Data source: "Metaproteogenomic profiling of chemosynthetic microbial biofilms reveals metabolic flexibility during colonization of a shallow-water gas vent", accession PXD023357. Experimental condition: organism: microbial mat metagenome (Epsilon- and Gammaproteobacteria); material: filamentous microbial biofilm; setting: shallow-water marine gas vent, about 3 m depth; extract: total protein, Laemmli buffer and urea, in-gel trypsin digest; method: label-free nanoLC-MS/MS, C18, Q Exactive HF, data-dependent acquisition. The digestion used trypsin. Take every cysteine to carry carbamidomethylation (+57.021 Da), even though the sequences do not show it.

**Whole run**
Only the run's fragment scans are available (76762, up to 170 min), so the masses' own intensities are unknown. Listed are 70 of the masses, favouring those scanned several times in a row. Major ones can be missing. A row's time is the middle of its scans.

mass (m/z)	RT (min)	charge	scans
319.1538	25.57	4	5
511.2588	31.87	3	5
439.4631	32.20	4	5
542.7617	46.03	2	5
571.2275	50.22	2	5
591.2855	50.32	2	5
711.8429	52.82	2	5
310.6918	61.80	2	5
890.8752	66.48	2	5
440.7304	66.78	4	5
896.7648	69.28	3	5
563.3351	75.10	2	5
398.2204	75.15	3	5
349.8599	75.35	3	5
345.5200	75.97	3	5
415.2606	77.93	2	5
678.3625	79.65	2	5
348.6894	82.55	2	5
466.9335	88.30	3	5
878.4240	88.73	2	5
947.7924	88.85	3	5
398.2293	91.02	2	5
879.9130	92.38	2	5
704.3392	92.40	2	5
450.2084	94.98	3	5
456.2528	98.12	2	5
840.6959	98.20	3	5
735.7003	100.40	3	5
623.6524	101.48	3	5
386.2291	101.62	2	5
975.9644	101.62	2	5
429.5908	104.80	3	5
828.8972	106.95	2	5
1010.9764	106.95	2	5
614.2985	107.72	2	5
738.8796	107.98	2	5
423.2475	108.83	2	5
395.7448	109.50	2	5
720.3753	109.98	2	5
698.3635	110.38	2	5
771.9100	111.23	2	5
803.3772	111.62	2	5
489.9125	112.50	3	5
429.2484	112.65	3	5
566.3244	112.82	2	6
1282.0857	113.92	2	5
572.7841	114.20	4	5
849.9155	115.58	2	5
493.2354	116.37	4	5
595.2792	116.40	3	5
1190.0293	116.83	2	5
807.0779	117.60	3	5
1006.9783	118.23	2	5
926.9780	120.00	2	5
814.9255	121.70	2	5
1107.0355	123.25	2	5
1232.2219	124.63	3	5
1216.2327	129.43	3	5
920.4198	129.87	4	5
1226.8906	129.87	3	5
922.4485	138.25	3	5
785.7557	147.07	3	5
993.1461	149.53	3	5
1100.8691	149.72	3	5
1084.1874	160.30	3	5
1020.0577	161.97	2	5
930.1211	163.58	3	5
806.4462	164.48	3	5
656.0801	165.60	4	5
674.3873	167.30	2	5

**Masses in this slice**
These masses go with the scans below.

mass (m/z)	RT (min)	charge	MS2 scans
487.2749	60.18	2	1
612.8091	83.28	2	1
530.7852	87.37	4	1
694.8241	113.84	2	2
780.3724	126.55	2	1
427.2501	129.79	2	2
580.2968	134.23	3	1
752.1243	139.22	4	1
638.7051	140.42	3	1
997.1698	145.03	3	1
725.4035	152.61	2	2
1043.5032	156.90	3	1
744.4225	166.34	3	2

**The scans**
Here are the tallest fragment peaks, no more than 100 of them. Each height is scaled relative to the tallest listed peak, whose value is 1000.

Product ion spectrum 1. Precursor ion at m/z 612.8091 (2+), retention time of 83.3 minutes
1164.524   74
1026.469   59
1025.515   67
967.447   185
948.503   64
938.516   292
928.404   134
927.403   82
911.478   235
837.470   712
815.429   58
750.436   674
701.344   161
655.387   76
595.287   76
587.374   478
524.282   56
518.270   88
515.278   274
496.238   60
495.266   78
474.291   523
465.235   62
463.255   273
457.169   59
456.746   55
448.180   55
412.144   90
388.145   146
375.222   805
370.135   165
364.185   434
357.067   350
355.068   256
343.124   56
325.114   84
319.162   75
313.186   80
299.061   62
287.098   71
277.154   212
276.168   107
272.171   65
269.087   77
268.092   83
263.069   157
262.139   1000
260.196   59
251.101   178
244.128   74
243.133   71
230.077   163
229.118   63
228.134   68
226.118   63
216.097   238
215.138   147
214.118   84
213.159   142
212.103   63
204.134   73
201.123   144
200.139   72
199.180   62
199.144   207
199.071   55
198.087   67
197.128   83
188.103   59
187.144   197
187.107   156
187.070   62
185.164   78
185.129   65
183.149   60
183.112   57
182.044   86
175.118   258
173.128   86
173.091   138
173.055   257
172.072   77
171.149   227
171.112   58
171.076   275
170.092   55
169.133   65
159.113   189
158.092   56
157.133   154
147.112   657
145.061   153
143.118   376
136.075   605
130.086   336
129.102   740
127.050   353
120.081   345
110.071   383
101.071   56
Fragment ions: y1-H2O (129.102), y1-NH3 (130.086), Imm-Y (136.075), a2 (145.061), y1 (147.112), b2 (173.055), y2-H2O (244.128), y2 (262.139), b3-H2O (269.087), b3 (287.098), int SYL (364.185), b4-H2O (370.135), y3 (375.222), b4 (388.145), b5-H2O (457.169), int SYLV (463.255), int TSYL (465.235), y4 (474.291), y9-NH3++ (518.270), y5 (587.374), y6 (750.436), y7 (837.470), y8 (938.516)
Rank 1: GDNTSYLVIDK
Confidence in the match: 99%
Alternative assignments: -

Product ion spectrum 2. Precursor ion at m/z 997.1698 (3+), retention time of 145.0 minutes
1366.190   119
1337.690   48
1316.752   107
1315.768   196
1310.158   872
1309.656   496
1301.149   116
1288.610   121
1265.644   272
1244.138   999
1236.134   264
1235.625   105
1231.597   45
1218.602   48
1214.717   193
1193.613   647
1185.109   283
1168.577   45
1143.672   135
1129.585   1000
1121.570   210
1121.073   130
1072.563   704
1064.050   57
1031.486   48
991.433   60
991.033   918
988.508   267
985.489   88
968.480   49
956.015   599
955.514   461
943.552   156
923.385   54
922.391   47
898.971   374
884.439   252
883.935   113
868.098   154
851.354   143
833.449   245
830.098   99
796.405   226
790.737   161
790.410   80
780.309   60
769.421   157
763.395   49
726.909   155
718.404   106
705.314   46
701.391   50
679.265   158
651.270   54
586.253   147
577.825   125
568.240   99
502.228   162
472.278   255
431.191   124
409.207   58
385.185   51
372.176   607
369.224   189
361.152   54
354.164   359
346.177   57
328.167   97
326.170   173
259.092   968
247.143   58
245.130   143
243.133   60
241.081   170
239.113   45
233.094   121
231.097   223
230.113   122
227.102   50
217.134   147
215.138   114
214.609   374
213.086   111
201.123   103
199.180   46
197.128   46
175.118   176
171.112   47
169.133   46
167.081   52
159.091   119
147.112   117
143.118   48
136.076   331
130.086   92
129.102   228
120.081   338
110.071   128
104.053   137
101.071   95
Fragment ions: Imm-Q (101.071), Imm-M (104.053), Imm-H (110.071), Imm-F (120.081), Imm-Y (136.076), y1 (175.118), int VT (201.123), int EI-CO (215.138), int IM-CO (217.134), int TQ (230.113), a2 (231.097), int MT (233.094), b2-H2O (241.081), int EI (243.133), int IM (245.130), int FV (247.143), b2 (259.092), int IMT-H2O (328.167), int IMT (346.177), b3-H2O (354.164), int MTQ (361.152), y3 (369.224), b3 (372.176), y10++ (577.825), b5-H2O (586.253), y13++ (769.421), y14++ (833.449), y15++ (898.971), y16++ (955.514), y16++ iso1 (956.015), y17++ (991.033), y18-NH3++ (1064.050), y18++ (1072.563), y19-NH3++ (1121.073), y19-NH3++ iso1 (1121.570), y19++ (1129.585), y20-NH3++ (1185.109), y20++ (1193.613), y21-NH3++ (1235.625), y21-NH3++ iso1 (1236.134), y21++ (1244.138), y22-NH3++ (1301.149), y22++ (1309.656), y22++ iso1 (1310.158), y23++ (1366.190)
Rank 1: EEIMTQNYALMQHFVLVTQGMRPPR
Confidence in the match: 99%
Alternative assignments: -

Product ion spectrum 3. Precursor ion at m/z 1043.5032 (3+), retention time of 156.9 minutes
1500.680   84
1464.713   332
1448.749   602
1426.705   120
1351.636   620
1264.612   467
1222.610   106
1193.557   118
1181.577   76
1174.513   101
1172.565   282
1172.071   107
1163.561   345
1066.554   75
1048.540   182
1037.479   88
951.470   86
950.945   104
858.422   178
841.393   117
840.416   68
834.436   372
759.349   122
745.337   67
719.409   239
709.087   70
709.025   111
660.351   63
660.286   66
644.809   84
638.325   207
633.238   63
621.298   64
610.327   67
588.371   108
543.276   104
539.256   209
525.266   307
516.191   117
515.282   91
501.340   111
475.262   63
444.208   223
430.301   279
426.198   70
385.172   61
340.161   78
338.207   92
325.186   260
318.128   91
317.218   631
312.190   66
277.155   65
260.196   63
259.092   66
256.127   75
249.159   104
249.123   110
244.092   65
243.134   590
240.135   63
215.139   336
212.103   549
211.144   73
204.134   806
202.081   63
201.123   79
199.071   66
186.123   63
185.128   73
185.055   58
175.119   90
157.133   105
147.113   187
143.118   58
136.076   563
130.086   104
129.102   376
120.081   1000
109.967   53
Fragment ions: Imm-F (120.081), y1-H2O (129.102), y1-NH3 (130.086), y1 (147.113), int AI-CO (157.133), int AI (185.128), y2-H2O (186.123), int VT (201.123), int NS (202.081), y2 (204.134), a2 (215.139), b2 (243.134), int EN (244.092), int TF (249.123), y3 (317.218), b4-H2O (426.198), y4 (430.301), b4 (444.208), y5 (501.340), a5 (515.282), b5-H2O (525.266), b5 (543.276), y6 (588.371), y7 (719.409), b7 (759.349), y8 (834.436), b8-H2O (840.416), b8-NH3 (841.393), b8 (858.422), precursor-H2O+++ (1037.479), y10 (1048.540), y11 (1163.561), b11 (1174.513), y12 (1264.612), y13 (1351.636), y14 (1464.713), b14-NH3 (1500.680)
Rank 1: LENSVTDVSDNLETFISTDDVDMSAIIGK
Confidence in the match: 99%
Alternative assignments: -

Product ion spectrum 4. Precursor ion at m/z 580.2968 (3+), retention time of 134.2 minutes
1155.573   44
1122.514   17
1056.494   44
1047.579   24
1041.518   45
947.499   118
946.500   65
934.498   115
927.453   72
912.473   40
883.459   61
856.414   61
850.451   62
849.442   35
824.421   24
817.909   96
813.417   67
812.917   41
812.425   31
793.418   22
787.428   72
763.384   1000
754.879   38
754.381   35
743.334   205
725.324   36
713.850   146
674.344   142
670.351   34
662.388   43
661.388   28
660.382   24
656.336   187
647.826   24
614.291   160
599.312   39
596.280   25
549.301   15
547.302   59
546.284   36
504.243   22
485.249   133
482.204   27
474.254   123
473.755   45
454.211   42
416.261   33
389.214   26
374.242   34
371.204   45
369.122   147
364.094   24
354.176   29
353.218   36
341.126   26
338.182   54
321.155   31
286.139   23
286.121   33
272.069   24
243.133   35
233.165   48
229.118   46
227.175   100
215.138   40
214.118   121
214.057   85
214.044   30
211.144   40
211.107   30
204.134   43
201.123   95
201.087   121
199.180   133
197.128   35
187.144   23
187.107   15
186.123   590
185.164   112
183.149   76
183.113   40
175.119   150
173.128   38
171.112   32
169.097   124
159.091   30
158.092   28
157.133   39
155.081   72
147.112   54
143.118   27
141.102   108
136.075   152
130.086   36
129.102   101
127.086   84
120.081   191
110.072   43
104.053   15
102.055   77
Fragment ions: Imm-E (102.055), Imm-F (120.081), Imm-Y (136.075), y1-NH3 (158.092), y1 (175.119), a2 (186.123), int EA (201.087), int VE-CO (201.123), int VE-H2O (211.107), b2 (214.118), int LE-CO (215.138), int VE (229.118), int LE (243.133), y2-NH3 (321.155), y2 (338.182), int VDR (371.204), y3 (485.249), y4-H2O (596.280), y4 (614.291), y10-NH3++ (647.826), y10++ (656.336), y11++ (713.850), y5-H2O (725.324), y5 (743.334), y12-H2O++ (754.381), y12-H2O++ iso1 (754.879), y12++ (763.384), b7 (812.425), y13++ (812.917), y13++ iso1 (813.417), y6 (856.414), b8 (883.459), y7 (927.453), y8 (1056.494), y9 (1155.573)
Rank 1: NVVDRVEALEEFYR
Confidence in the match: 99%
Alternative assignments: -

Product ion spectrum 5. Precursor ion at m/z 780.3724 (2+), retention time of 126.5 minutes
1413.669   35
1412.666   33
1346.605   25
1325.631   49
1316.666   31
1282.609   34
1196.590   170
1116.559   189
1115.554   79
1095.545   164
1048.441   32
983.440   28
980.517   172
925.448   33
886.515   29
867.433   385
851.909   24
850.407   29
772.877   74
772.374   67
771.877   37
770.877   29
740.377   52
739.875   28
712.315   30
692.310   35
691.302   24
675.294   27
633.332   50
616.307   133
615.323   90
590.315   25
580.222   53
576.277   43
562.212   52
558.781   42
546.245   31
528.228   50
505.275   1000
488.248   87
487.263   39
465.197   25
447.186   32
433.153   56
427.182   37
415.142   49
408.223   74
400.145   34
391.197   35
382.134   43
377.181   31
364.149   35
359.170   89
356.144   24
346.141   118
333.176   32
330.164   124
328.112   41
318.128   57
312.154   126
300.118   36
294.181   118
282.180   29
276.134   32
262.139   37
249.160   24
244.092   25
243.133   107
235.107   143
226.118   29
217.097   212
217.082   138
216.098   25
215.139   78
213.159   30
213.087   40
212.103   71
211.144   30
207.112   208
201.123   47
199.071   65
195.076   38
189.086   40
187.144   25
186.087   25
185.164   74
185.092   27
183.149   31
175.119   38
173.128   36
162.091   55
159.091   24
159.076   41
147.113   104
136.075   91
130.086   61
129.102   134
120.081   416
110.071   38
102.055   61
Fragment ions: Imm-E (102.055), Imm-F (120.081), y1-H2O (129.102), y1-NH3 (130.086), Imm-Y (136.075), y1 (147.113), int LS-CO (173.128), int TD-CO (189.086), int TD-H2O (199.071), int LS (201.123), a2 (207.112), int PN (212.103), int TD (217.082), b2-H2O (217.097), int QP (226.118), b2 (235.107), int FQ (276.134), y2 (294.181), int TDL-H2O (312.154), int TDL (330.164), b3-H2O (346.141), int PNF (359.170), b3 (364.149), y3-NH3 (391.197), y3 (408.223), b4-H2O (447.186), b4 (465.197), y4-H2O (487.263), y4-NH3 (488.248), y4 (505.275), b5-H2O (562.212), b5 (580.222), y5-NH3 (616.307), y5 (633.332), b6-H2O (675.294), y7-NH3 (850.407), y7 (867.433), y8 (980.517), y9 (1095.545), y10 (1196.590), y11 (1325.631)
Rank 1: YAETDLSFQPNFK
Confidence in the match: 99%
Alternative assignments: -

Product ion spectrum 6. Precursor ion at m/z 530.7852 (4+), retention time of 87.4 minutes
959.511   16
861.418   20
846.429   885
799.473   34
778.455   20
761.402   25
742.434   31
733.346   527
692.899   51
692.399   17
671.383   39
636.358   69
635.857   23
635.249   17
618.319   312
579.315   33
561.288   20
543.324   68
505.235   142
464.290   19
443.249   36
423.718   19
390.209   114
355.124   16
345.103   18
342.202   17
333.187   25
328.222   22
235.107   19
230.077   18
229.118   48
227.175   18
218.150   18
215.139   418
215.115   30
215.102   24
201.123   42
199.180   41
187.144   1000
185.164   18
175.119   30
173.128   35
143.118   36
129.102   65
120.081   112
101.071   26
Fragment ions: Imm-F (120.081), y1 (175.119), a2 (235.107), y3 (333.187), y5 (543.324), y11++ (636.358), y12++ (692.899), y13++ (742.434)
Rank 1: FDDNAAVIIDDKKEPIGTR with an M+3 precursor
Confidence in the match: 70%
Alternative assignments: -

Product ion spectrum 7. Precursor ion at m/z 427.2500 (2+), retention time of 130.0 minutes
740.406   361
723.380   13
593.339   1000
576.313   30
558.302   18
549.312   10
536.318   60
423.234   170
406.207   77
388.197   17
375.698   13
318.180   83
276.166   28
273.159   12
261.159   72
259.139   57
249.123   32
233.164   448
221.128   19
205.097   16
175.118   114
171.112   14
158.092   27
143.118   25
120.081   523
Fragment ions: Imm-F (120.081), int GI-CO (143.118), y1-NH3 (158.092), int GI (171.112), y1 (175.118), int FG (205.097), int FT-CO (221.128), a2 (233.164), int FT (249.123), y2-NH3 (259.139), b2 (261.159), y2 (276.166), b3 (318.180), y3-NH3 (406.207), y3 (423.234), y4 (536.318), y5-NH3 (576.313), y5 (593.339), y6-NH3 (723.380), y6 (740.406)
Rank 1: LFGIFTR
Confidence in the match: 55%
Alternative assignments: LFGLFTR [45%]

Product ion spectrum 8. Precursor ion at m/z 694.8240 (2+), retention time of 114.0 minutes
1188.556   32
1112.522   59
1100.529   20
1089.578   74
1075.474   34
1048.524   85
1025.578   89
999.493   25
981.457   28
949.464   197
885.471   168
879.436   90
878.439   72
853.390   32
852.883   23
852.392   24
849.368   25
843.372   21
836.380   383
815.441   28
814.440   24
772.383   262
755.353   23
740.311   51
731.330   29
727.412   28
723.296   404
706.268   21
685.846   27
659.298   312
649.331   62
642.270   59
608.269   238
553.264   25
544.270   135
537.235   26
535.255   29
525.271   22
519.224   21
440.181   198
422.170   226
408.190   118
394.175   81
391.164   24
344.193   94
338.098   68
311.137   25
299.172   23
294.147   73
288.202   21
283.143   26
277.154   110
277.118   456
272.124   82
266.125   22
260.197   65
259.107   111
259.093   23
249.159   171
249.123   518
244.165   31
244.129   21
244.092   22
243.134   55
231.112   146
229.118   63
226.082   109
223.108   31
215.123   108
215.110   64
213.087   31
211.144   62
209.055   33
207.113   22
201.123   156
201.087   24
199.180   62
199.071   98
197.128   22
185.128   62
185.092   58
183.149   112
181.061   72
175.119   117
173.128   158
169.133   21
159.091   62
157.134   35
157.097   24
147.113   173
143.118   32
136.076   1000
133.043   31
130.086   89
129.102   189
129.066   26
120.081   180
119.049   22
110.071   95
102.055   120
Fragment ions: a1 (102.055), Imm-F (120.081), y1-H2O (129.102), y1-NH3 (130.086), Imm-Y (136.076), y1 (147.113), int ID-CO (201.123), int EN-H2O (226.082), int ID (229.118), int EN (244.092), a2 (249.123), int YL-CO (249.159), b2-H2O (259.107), b2 (277.118), int YL (277.154), int FY-CO (283.143), int FY (311.137), b3-H2O (422.170), b3 (440.181), a4 (525.271), b4-H2O (535.255), b4 (553.264), y5 (608.269), y6-NH3 (706.268), y6 (723.296), y7 (836.380), y8 (949.464), y9 (1112.522)
Rank 1: EFYLIDSENMK
Confidence in the match: 95%
Alternative assignments: -

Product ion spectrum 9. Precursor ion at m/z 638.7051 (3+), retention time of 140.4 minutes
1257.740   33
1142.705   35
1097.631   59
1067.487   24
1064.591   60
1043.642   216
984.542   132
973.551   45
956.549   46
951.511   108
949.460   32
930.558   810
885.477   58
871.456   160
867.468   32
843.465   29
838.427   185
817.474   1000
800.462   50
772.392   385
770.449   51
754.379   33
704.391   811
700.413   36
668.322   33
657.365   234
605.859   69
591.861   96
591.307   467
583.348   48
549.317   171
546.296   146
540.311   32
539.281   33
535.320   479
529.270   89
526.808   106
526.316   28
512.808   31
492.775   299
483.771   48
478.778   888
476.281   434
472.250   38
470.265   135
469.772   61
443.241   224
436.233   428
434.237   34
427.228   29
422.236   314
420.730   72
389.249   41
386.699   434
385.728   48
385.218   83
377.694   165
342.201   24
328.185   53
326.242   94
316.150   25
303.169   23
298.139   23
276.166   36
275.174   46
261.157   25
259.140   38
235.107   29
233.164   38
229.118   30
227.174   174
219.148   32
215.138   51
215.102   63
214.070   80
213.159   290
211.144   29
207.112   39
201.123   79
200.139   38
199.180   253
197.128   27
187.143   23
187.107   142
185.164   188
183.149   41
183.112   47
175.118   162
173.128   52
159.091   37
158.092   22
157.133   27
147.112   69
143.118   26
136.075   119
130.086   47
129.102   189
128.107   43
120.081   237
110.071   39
Fragment ions: b2-NH3++ (120.081), y1-NH3 (158.092), int SI-CO (173.128), y1 (175.118), int SI-H2O (183.112), int VI-CO (185.164), int DV-CO (187.107), int IT-CO (187.143), int IT-H2O (197.128), int II-CO (199.180), int SI (201.123), int VI (213.159), int DV (215.102), int IT (215.138), int II (227.174), int VE (229.118), y2-NH3 (259.140), y2 (276.166), int VES-H2O (298.139), int VES (316.150), int VII (326.242), int DVI (328.185), int LLD (342.201), b7-H2O++ (377.694), b3 (385.218), b7++ (386.699), y3 (389.249), b8-H2O++ (427.228), b8++ (436.233), b4 (472.250), y4 (476.281), b9-H2O++ (483.771), b9++ (492.775), b5 (529.270), b10-H2O++ (540.311), b10++ (549.317), y5 (591.307), b11++ (605.859), b6 (657.365), y6 (704.391), b7-H2O (754.379), b7 (772.392), y7 (817.474), a8 (843.465), b8 (871.456), y8 (930.558), a9 (956.549), b9 (984.542), y9 (1043.642), b10 (1097.631), y10 (1142.705), y11 (1257.740)
Rank 1: RVESGKDVIILLDSITR
Confidence in the match: 99%
Alternative assignments: -

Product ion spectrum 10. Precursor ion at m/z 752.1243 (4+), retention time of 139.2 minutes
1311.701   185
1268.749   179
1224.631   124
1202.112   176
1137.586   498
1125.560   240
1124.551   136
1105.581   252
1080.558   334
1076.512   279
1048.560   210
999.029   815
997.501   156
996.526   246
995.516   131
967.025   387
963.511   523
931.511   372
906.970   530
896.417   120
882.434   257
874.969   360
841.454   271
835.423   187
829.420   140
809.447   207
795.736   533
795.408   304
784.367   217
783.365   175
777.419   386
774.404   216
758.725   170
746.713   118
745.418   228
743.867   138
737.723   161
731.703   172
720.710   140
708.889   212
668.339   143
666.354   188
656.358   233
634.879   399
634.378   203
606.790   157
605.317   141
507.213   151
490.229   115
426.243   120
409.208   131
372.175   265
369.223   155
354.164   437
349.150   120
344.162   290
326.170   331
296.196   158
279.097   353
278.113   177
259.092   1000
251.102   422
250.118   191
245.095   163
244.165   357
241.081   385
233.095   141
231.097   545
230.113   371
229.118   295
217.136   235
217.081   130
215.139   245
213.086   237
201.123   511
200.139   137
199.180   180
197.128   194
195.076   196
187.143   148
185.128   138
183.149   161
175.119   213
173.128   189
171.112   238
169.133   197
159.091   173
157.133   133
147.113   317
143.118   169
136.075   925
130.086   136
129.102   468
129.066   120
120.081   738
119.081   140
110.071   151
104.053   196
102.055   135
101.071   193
Compared with scan 2, the neutral mass is about 15.98 Da heavier. Recurring here: scan 2's b2, b3, y1 and y3. Moved by the same mass, divided by the ion's charge: that scan's y13++ to 777.419, y14++ to 841.454, y15++ to 906.970, y16++ to 963.511, y17++ to 999.029.
Fragment ions: Imm-Q (101.071), a1 (102.055), Imm-M (104.053), Imm-H (110.071), Imm-F (120.081), Imm-Y (136.075), y1 (175.119), a2 (231.097), b2-H2O (241.081), b2 (259.092), int NYA (349.150), b3-H2O (354.164), y3 (369.223), b3 (372.175), y17+++ (666.354), y12++ (708.889), y18+++ (720.710), y13-CH4SO++ (745.418), y19+++ (758.725), y13++ (777.419), y14-CH4SO++ (809.447), y14++ (841.454), y15-CH4SO++ (874.969), y15++ (906.970), y16-CH4SO++ (931.511), y16++ (963.511), y17-CH4SO++ (967.025), y17++ (999.029), y18-CH4SO++ (1048.560), y18++ (1080.558), y19-CH4SO++ (1105.581), y19++ (1137.586)
Rank 1: EEIMTQNYALMQHFVLVTQGM(+15.99)RPPR
Confidence in the match: 99%
Alternative assignments: -

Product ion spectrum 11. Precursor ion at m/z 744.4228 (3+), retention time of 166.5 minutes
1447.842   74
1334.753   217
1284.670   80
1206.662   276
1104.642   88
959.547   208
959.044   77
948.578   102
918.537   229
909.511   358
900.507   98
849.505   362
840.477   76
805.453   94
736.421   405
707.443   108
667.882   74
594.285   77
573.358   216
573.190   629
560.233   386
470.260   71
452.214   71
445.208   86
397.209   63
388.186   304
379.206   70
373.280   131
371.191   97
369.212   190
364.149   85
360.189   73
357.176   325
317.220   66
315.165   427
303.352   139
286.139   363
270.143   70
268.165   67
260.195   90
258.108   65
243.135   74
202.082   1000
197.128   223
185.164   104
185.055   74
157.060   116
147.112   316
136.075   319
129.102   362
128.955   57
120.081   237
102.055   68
Fragment ions: Imm-E (102.055), y1-H2O (129.102), Imm-Y (136.075), y1 (147.112), b2-NH3 (185.055), b2 (202.082), y2 (260.195), b3 (315.165), int IEQ (371.191), y3 (373.280), int NLIE (470.260), y11++ (667.882), y8 (948.578), y16++ (959.044), y10 (1206.662), y11 (1334.753)
Rank 1: SNLIEQLVKEEIIYADLLK
Confidence in the match: 90%
Alternative assignments: -

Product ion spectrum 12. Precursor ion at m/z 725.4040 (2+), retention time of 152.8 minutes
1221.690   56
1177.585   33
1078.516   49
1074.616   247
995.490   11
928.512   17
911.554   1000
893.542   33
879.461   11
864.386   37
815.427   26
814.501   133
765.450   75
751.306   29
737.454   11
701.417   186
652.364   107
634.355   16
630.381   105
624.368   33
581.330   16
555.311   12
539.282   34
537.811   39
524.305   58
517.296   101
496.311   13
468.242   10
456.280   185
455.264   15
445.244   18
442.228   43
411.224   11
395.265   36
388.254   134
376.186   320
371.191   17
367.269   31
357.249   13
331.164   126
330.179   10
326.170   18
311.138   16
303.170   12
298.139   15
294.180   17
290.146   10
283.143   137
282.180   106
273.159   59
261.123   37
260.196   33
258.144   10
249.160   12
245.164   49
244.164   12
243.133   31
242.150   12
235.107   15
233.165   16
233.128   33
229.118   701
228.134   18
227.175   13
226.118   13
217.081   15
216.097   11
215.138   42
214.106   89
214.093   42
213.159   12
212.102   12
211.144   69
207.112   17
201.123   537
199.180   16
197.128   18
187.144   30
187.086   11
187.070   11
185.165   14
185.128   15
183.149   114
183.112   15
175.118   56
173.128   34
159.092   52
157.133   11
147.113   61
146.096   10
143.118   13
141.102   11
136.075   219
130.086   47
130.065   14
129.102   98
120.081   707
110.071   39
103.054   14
Fragment ions: Imm-F (120.081), y1-H2O (129.102), y1-NH3 (130.086), Imm-Y (136.075), y1 (147.113), int LA-CO (157.133), int PL-CO (183.149), int LA (185.128), int EG (187.070), a2 (201.123), int PL (211.144), int LE-CO (215.138), b2 (229.118), int YP-CO (233.128), int GAL (242.150), int LE (243.133), y2 (260.196), int YP (261.123), int PLA (282.180), int FY-CO (283.143), int FY (311.138), int ALEG (371.191), b3 (376.186), y4 (388.254), int PLAL (395.265), int YPLA (445.244), y9++ (456.280), y5 (517.296), int PLALE (524.305), y10++ (537.811), int PLALEG (581.330), y6 (630.381), y7 (701.417), y8 (814.501), y9-H2O (893.542), y9 (911.554), y10 (1074.616), y11 (1221.690)
Rank 1: DIFYPLALEGALK
Confidence in the match: 80%
Alternative assignments: DLFYPLALEGALK [20%]

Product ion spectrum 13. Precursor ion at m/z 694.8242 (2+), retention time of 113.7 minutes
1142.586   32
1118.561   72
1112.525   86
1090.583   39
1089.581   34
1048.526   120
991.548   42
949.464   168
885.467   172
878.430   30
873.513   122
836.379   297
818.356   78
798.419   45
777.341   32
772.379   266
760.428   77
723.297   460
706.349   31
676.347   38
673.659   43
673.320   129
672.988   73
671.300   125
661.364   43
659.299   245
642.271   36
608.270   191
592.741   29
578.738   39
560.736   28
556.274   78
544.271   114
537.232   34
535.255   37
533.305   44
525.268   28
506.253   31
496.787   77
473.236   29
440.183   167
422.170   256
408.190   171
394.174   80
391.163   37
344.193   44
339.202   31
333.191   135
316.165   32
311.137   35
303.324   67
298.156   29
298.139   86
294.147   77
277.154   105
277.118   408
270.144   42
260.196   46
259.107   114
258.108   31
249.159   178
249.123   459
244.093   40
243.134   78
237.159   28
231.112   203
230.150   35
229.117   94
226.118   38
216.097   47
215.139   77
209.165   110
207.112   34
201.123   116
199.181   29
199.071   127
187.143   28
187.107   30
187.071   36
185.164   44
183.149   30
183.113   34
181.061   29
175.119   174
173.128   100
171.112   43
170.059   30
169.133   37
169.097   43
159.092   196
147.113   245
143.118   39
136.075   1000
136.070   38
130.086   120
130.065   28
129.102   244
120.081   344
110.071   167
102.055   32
The same precursor as scan 8 and at about the same time. Recurring here: that scan's b2, b3, y1, y5, y6, y7, y8 and y9.
Fragment ions: a1 (102.055), Imm-F (120.081), y1-H2O (129.102), y1-NH3 (130.086), Imm-Y (136.075), y1 (147.113), int ID-CO (201.123), int EN-CO (216.097), int ID (229.117), int EN (244.093), a2 (249.123), int YL-CO (249.159), b2-H2O (259.107), b2 (277.118), int YL (277.154), int FY (311.137), b3-H2O (422.170), b3 (440.183), b4-H2O (535.255), y5 (608.270), y6 (723.297), y7 (836.379), y8 (949.464), y9 (1112.525)
Rank 1: EFYLIDSENMK
Confidence in the match: 95%
Alternative assignments: -

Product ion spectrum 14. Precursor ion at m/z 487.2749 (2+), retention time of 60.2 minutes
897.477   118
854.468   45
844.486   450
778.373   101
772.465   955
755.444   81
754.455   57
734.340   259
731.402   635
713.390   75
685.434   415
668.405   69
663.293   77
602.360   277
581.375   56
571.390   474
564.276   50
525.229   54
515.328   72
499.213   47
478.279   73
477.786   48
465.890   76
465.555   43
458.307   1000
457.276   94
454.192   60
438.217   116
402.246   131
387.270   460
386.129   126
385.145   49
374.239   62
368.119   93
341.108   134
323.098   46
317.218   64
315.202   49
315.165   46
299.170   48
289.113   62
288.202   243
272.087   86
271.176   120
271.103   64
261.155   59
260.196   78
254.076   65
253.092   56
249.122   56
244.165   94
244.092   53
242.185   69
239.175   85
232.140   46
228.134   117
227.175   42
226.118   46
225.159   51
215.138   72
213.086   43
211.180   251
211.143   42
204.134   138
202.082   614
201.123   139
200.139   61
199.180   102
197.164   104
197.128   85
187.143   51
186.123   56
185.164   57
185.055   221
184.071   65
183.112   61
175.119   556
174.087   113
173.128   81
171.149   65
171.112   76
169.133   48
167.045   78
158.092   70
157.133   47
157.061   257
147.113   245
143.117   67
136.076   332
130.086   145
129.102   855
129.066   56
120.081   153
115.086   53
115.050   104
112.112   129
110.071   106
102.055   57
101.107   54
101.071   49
Fragment ions: int AV-CO (143.117), y1-NH3 (158.092), int AV (171.112), a2 (174.087), y1 (175.119), b2-H2O (184.071), b2-NH3 (185.055), int NL-CO (200.139), b2 (202.082), int NL (228.134), b3-H2O (271.103), y2-NH3 (271.176), b3-NH3 (272.087), y2 (288.202), b3 (289.113), int NLA (299.170), int SNL (315.165), b4-H2O (385.145), b4-NH3 (386.129), y3 (387.270), y4 (458.307), b5-NH3 (499.213), y5 (571.390), y6-NH3 (668.405), y6 (685.434), y7-H2O (754.455), y7-NH3 (755.444), y7 (772.465)
Rank 1: SNSNLAVIR
Confidence in the match: 99%
Alternative assignments: -

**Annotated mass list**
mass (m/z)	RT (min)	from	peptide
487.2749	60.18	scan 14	SNSNLAVIR
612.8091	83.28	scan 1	GDNTSYLVIDK
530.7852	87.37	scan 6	FDDNAAVIIDDKKEPIGTR with an M+3 precursor (uncertain)
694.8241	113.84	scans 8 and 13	EFYLIDSENMK
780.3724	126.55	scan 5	YAETDLSFQPNFK
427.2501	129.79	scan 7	LFGIFTR (I or L uncertain)
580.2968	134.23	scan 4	NVVDRVEALEEFYR
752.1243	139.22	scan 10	EEIMTQNYALMQHFVLVTQGM(+15.99)RPPR
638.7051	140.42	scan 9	RVESGKDVIILLDSITR
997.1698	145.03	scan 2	EEIMTQNYALMQHFVLVTQGMRPPR
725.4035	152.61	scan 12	DIFYPLALEGALK (I or L uncertain)
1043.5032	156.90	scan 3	LENSVTDVSDNLETFISTDDVDMSAIIGK
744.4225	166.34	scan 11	SNLIEQLVKEEIIYADLLK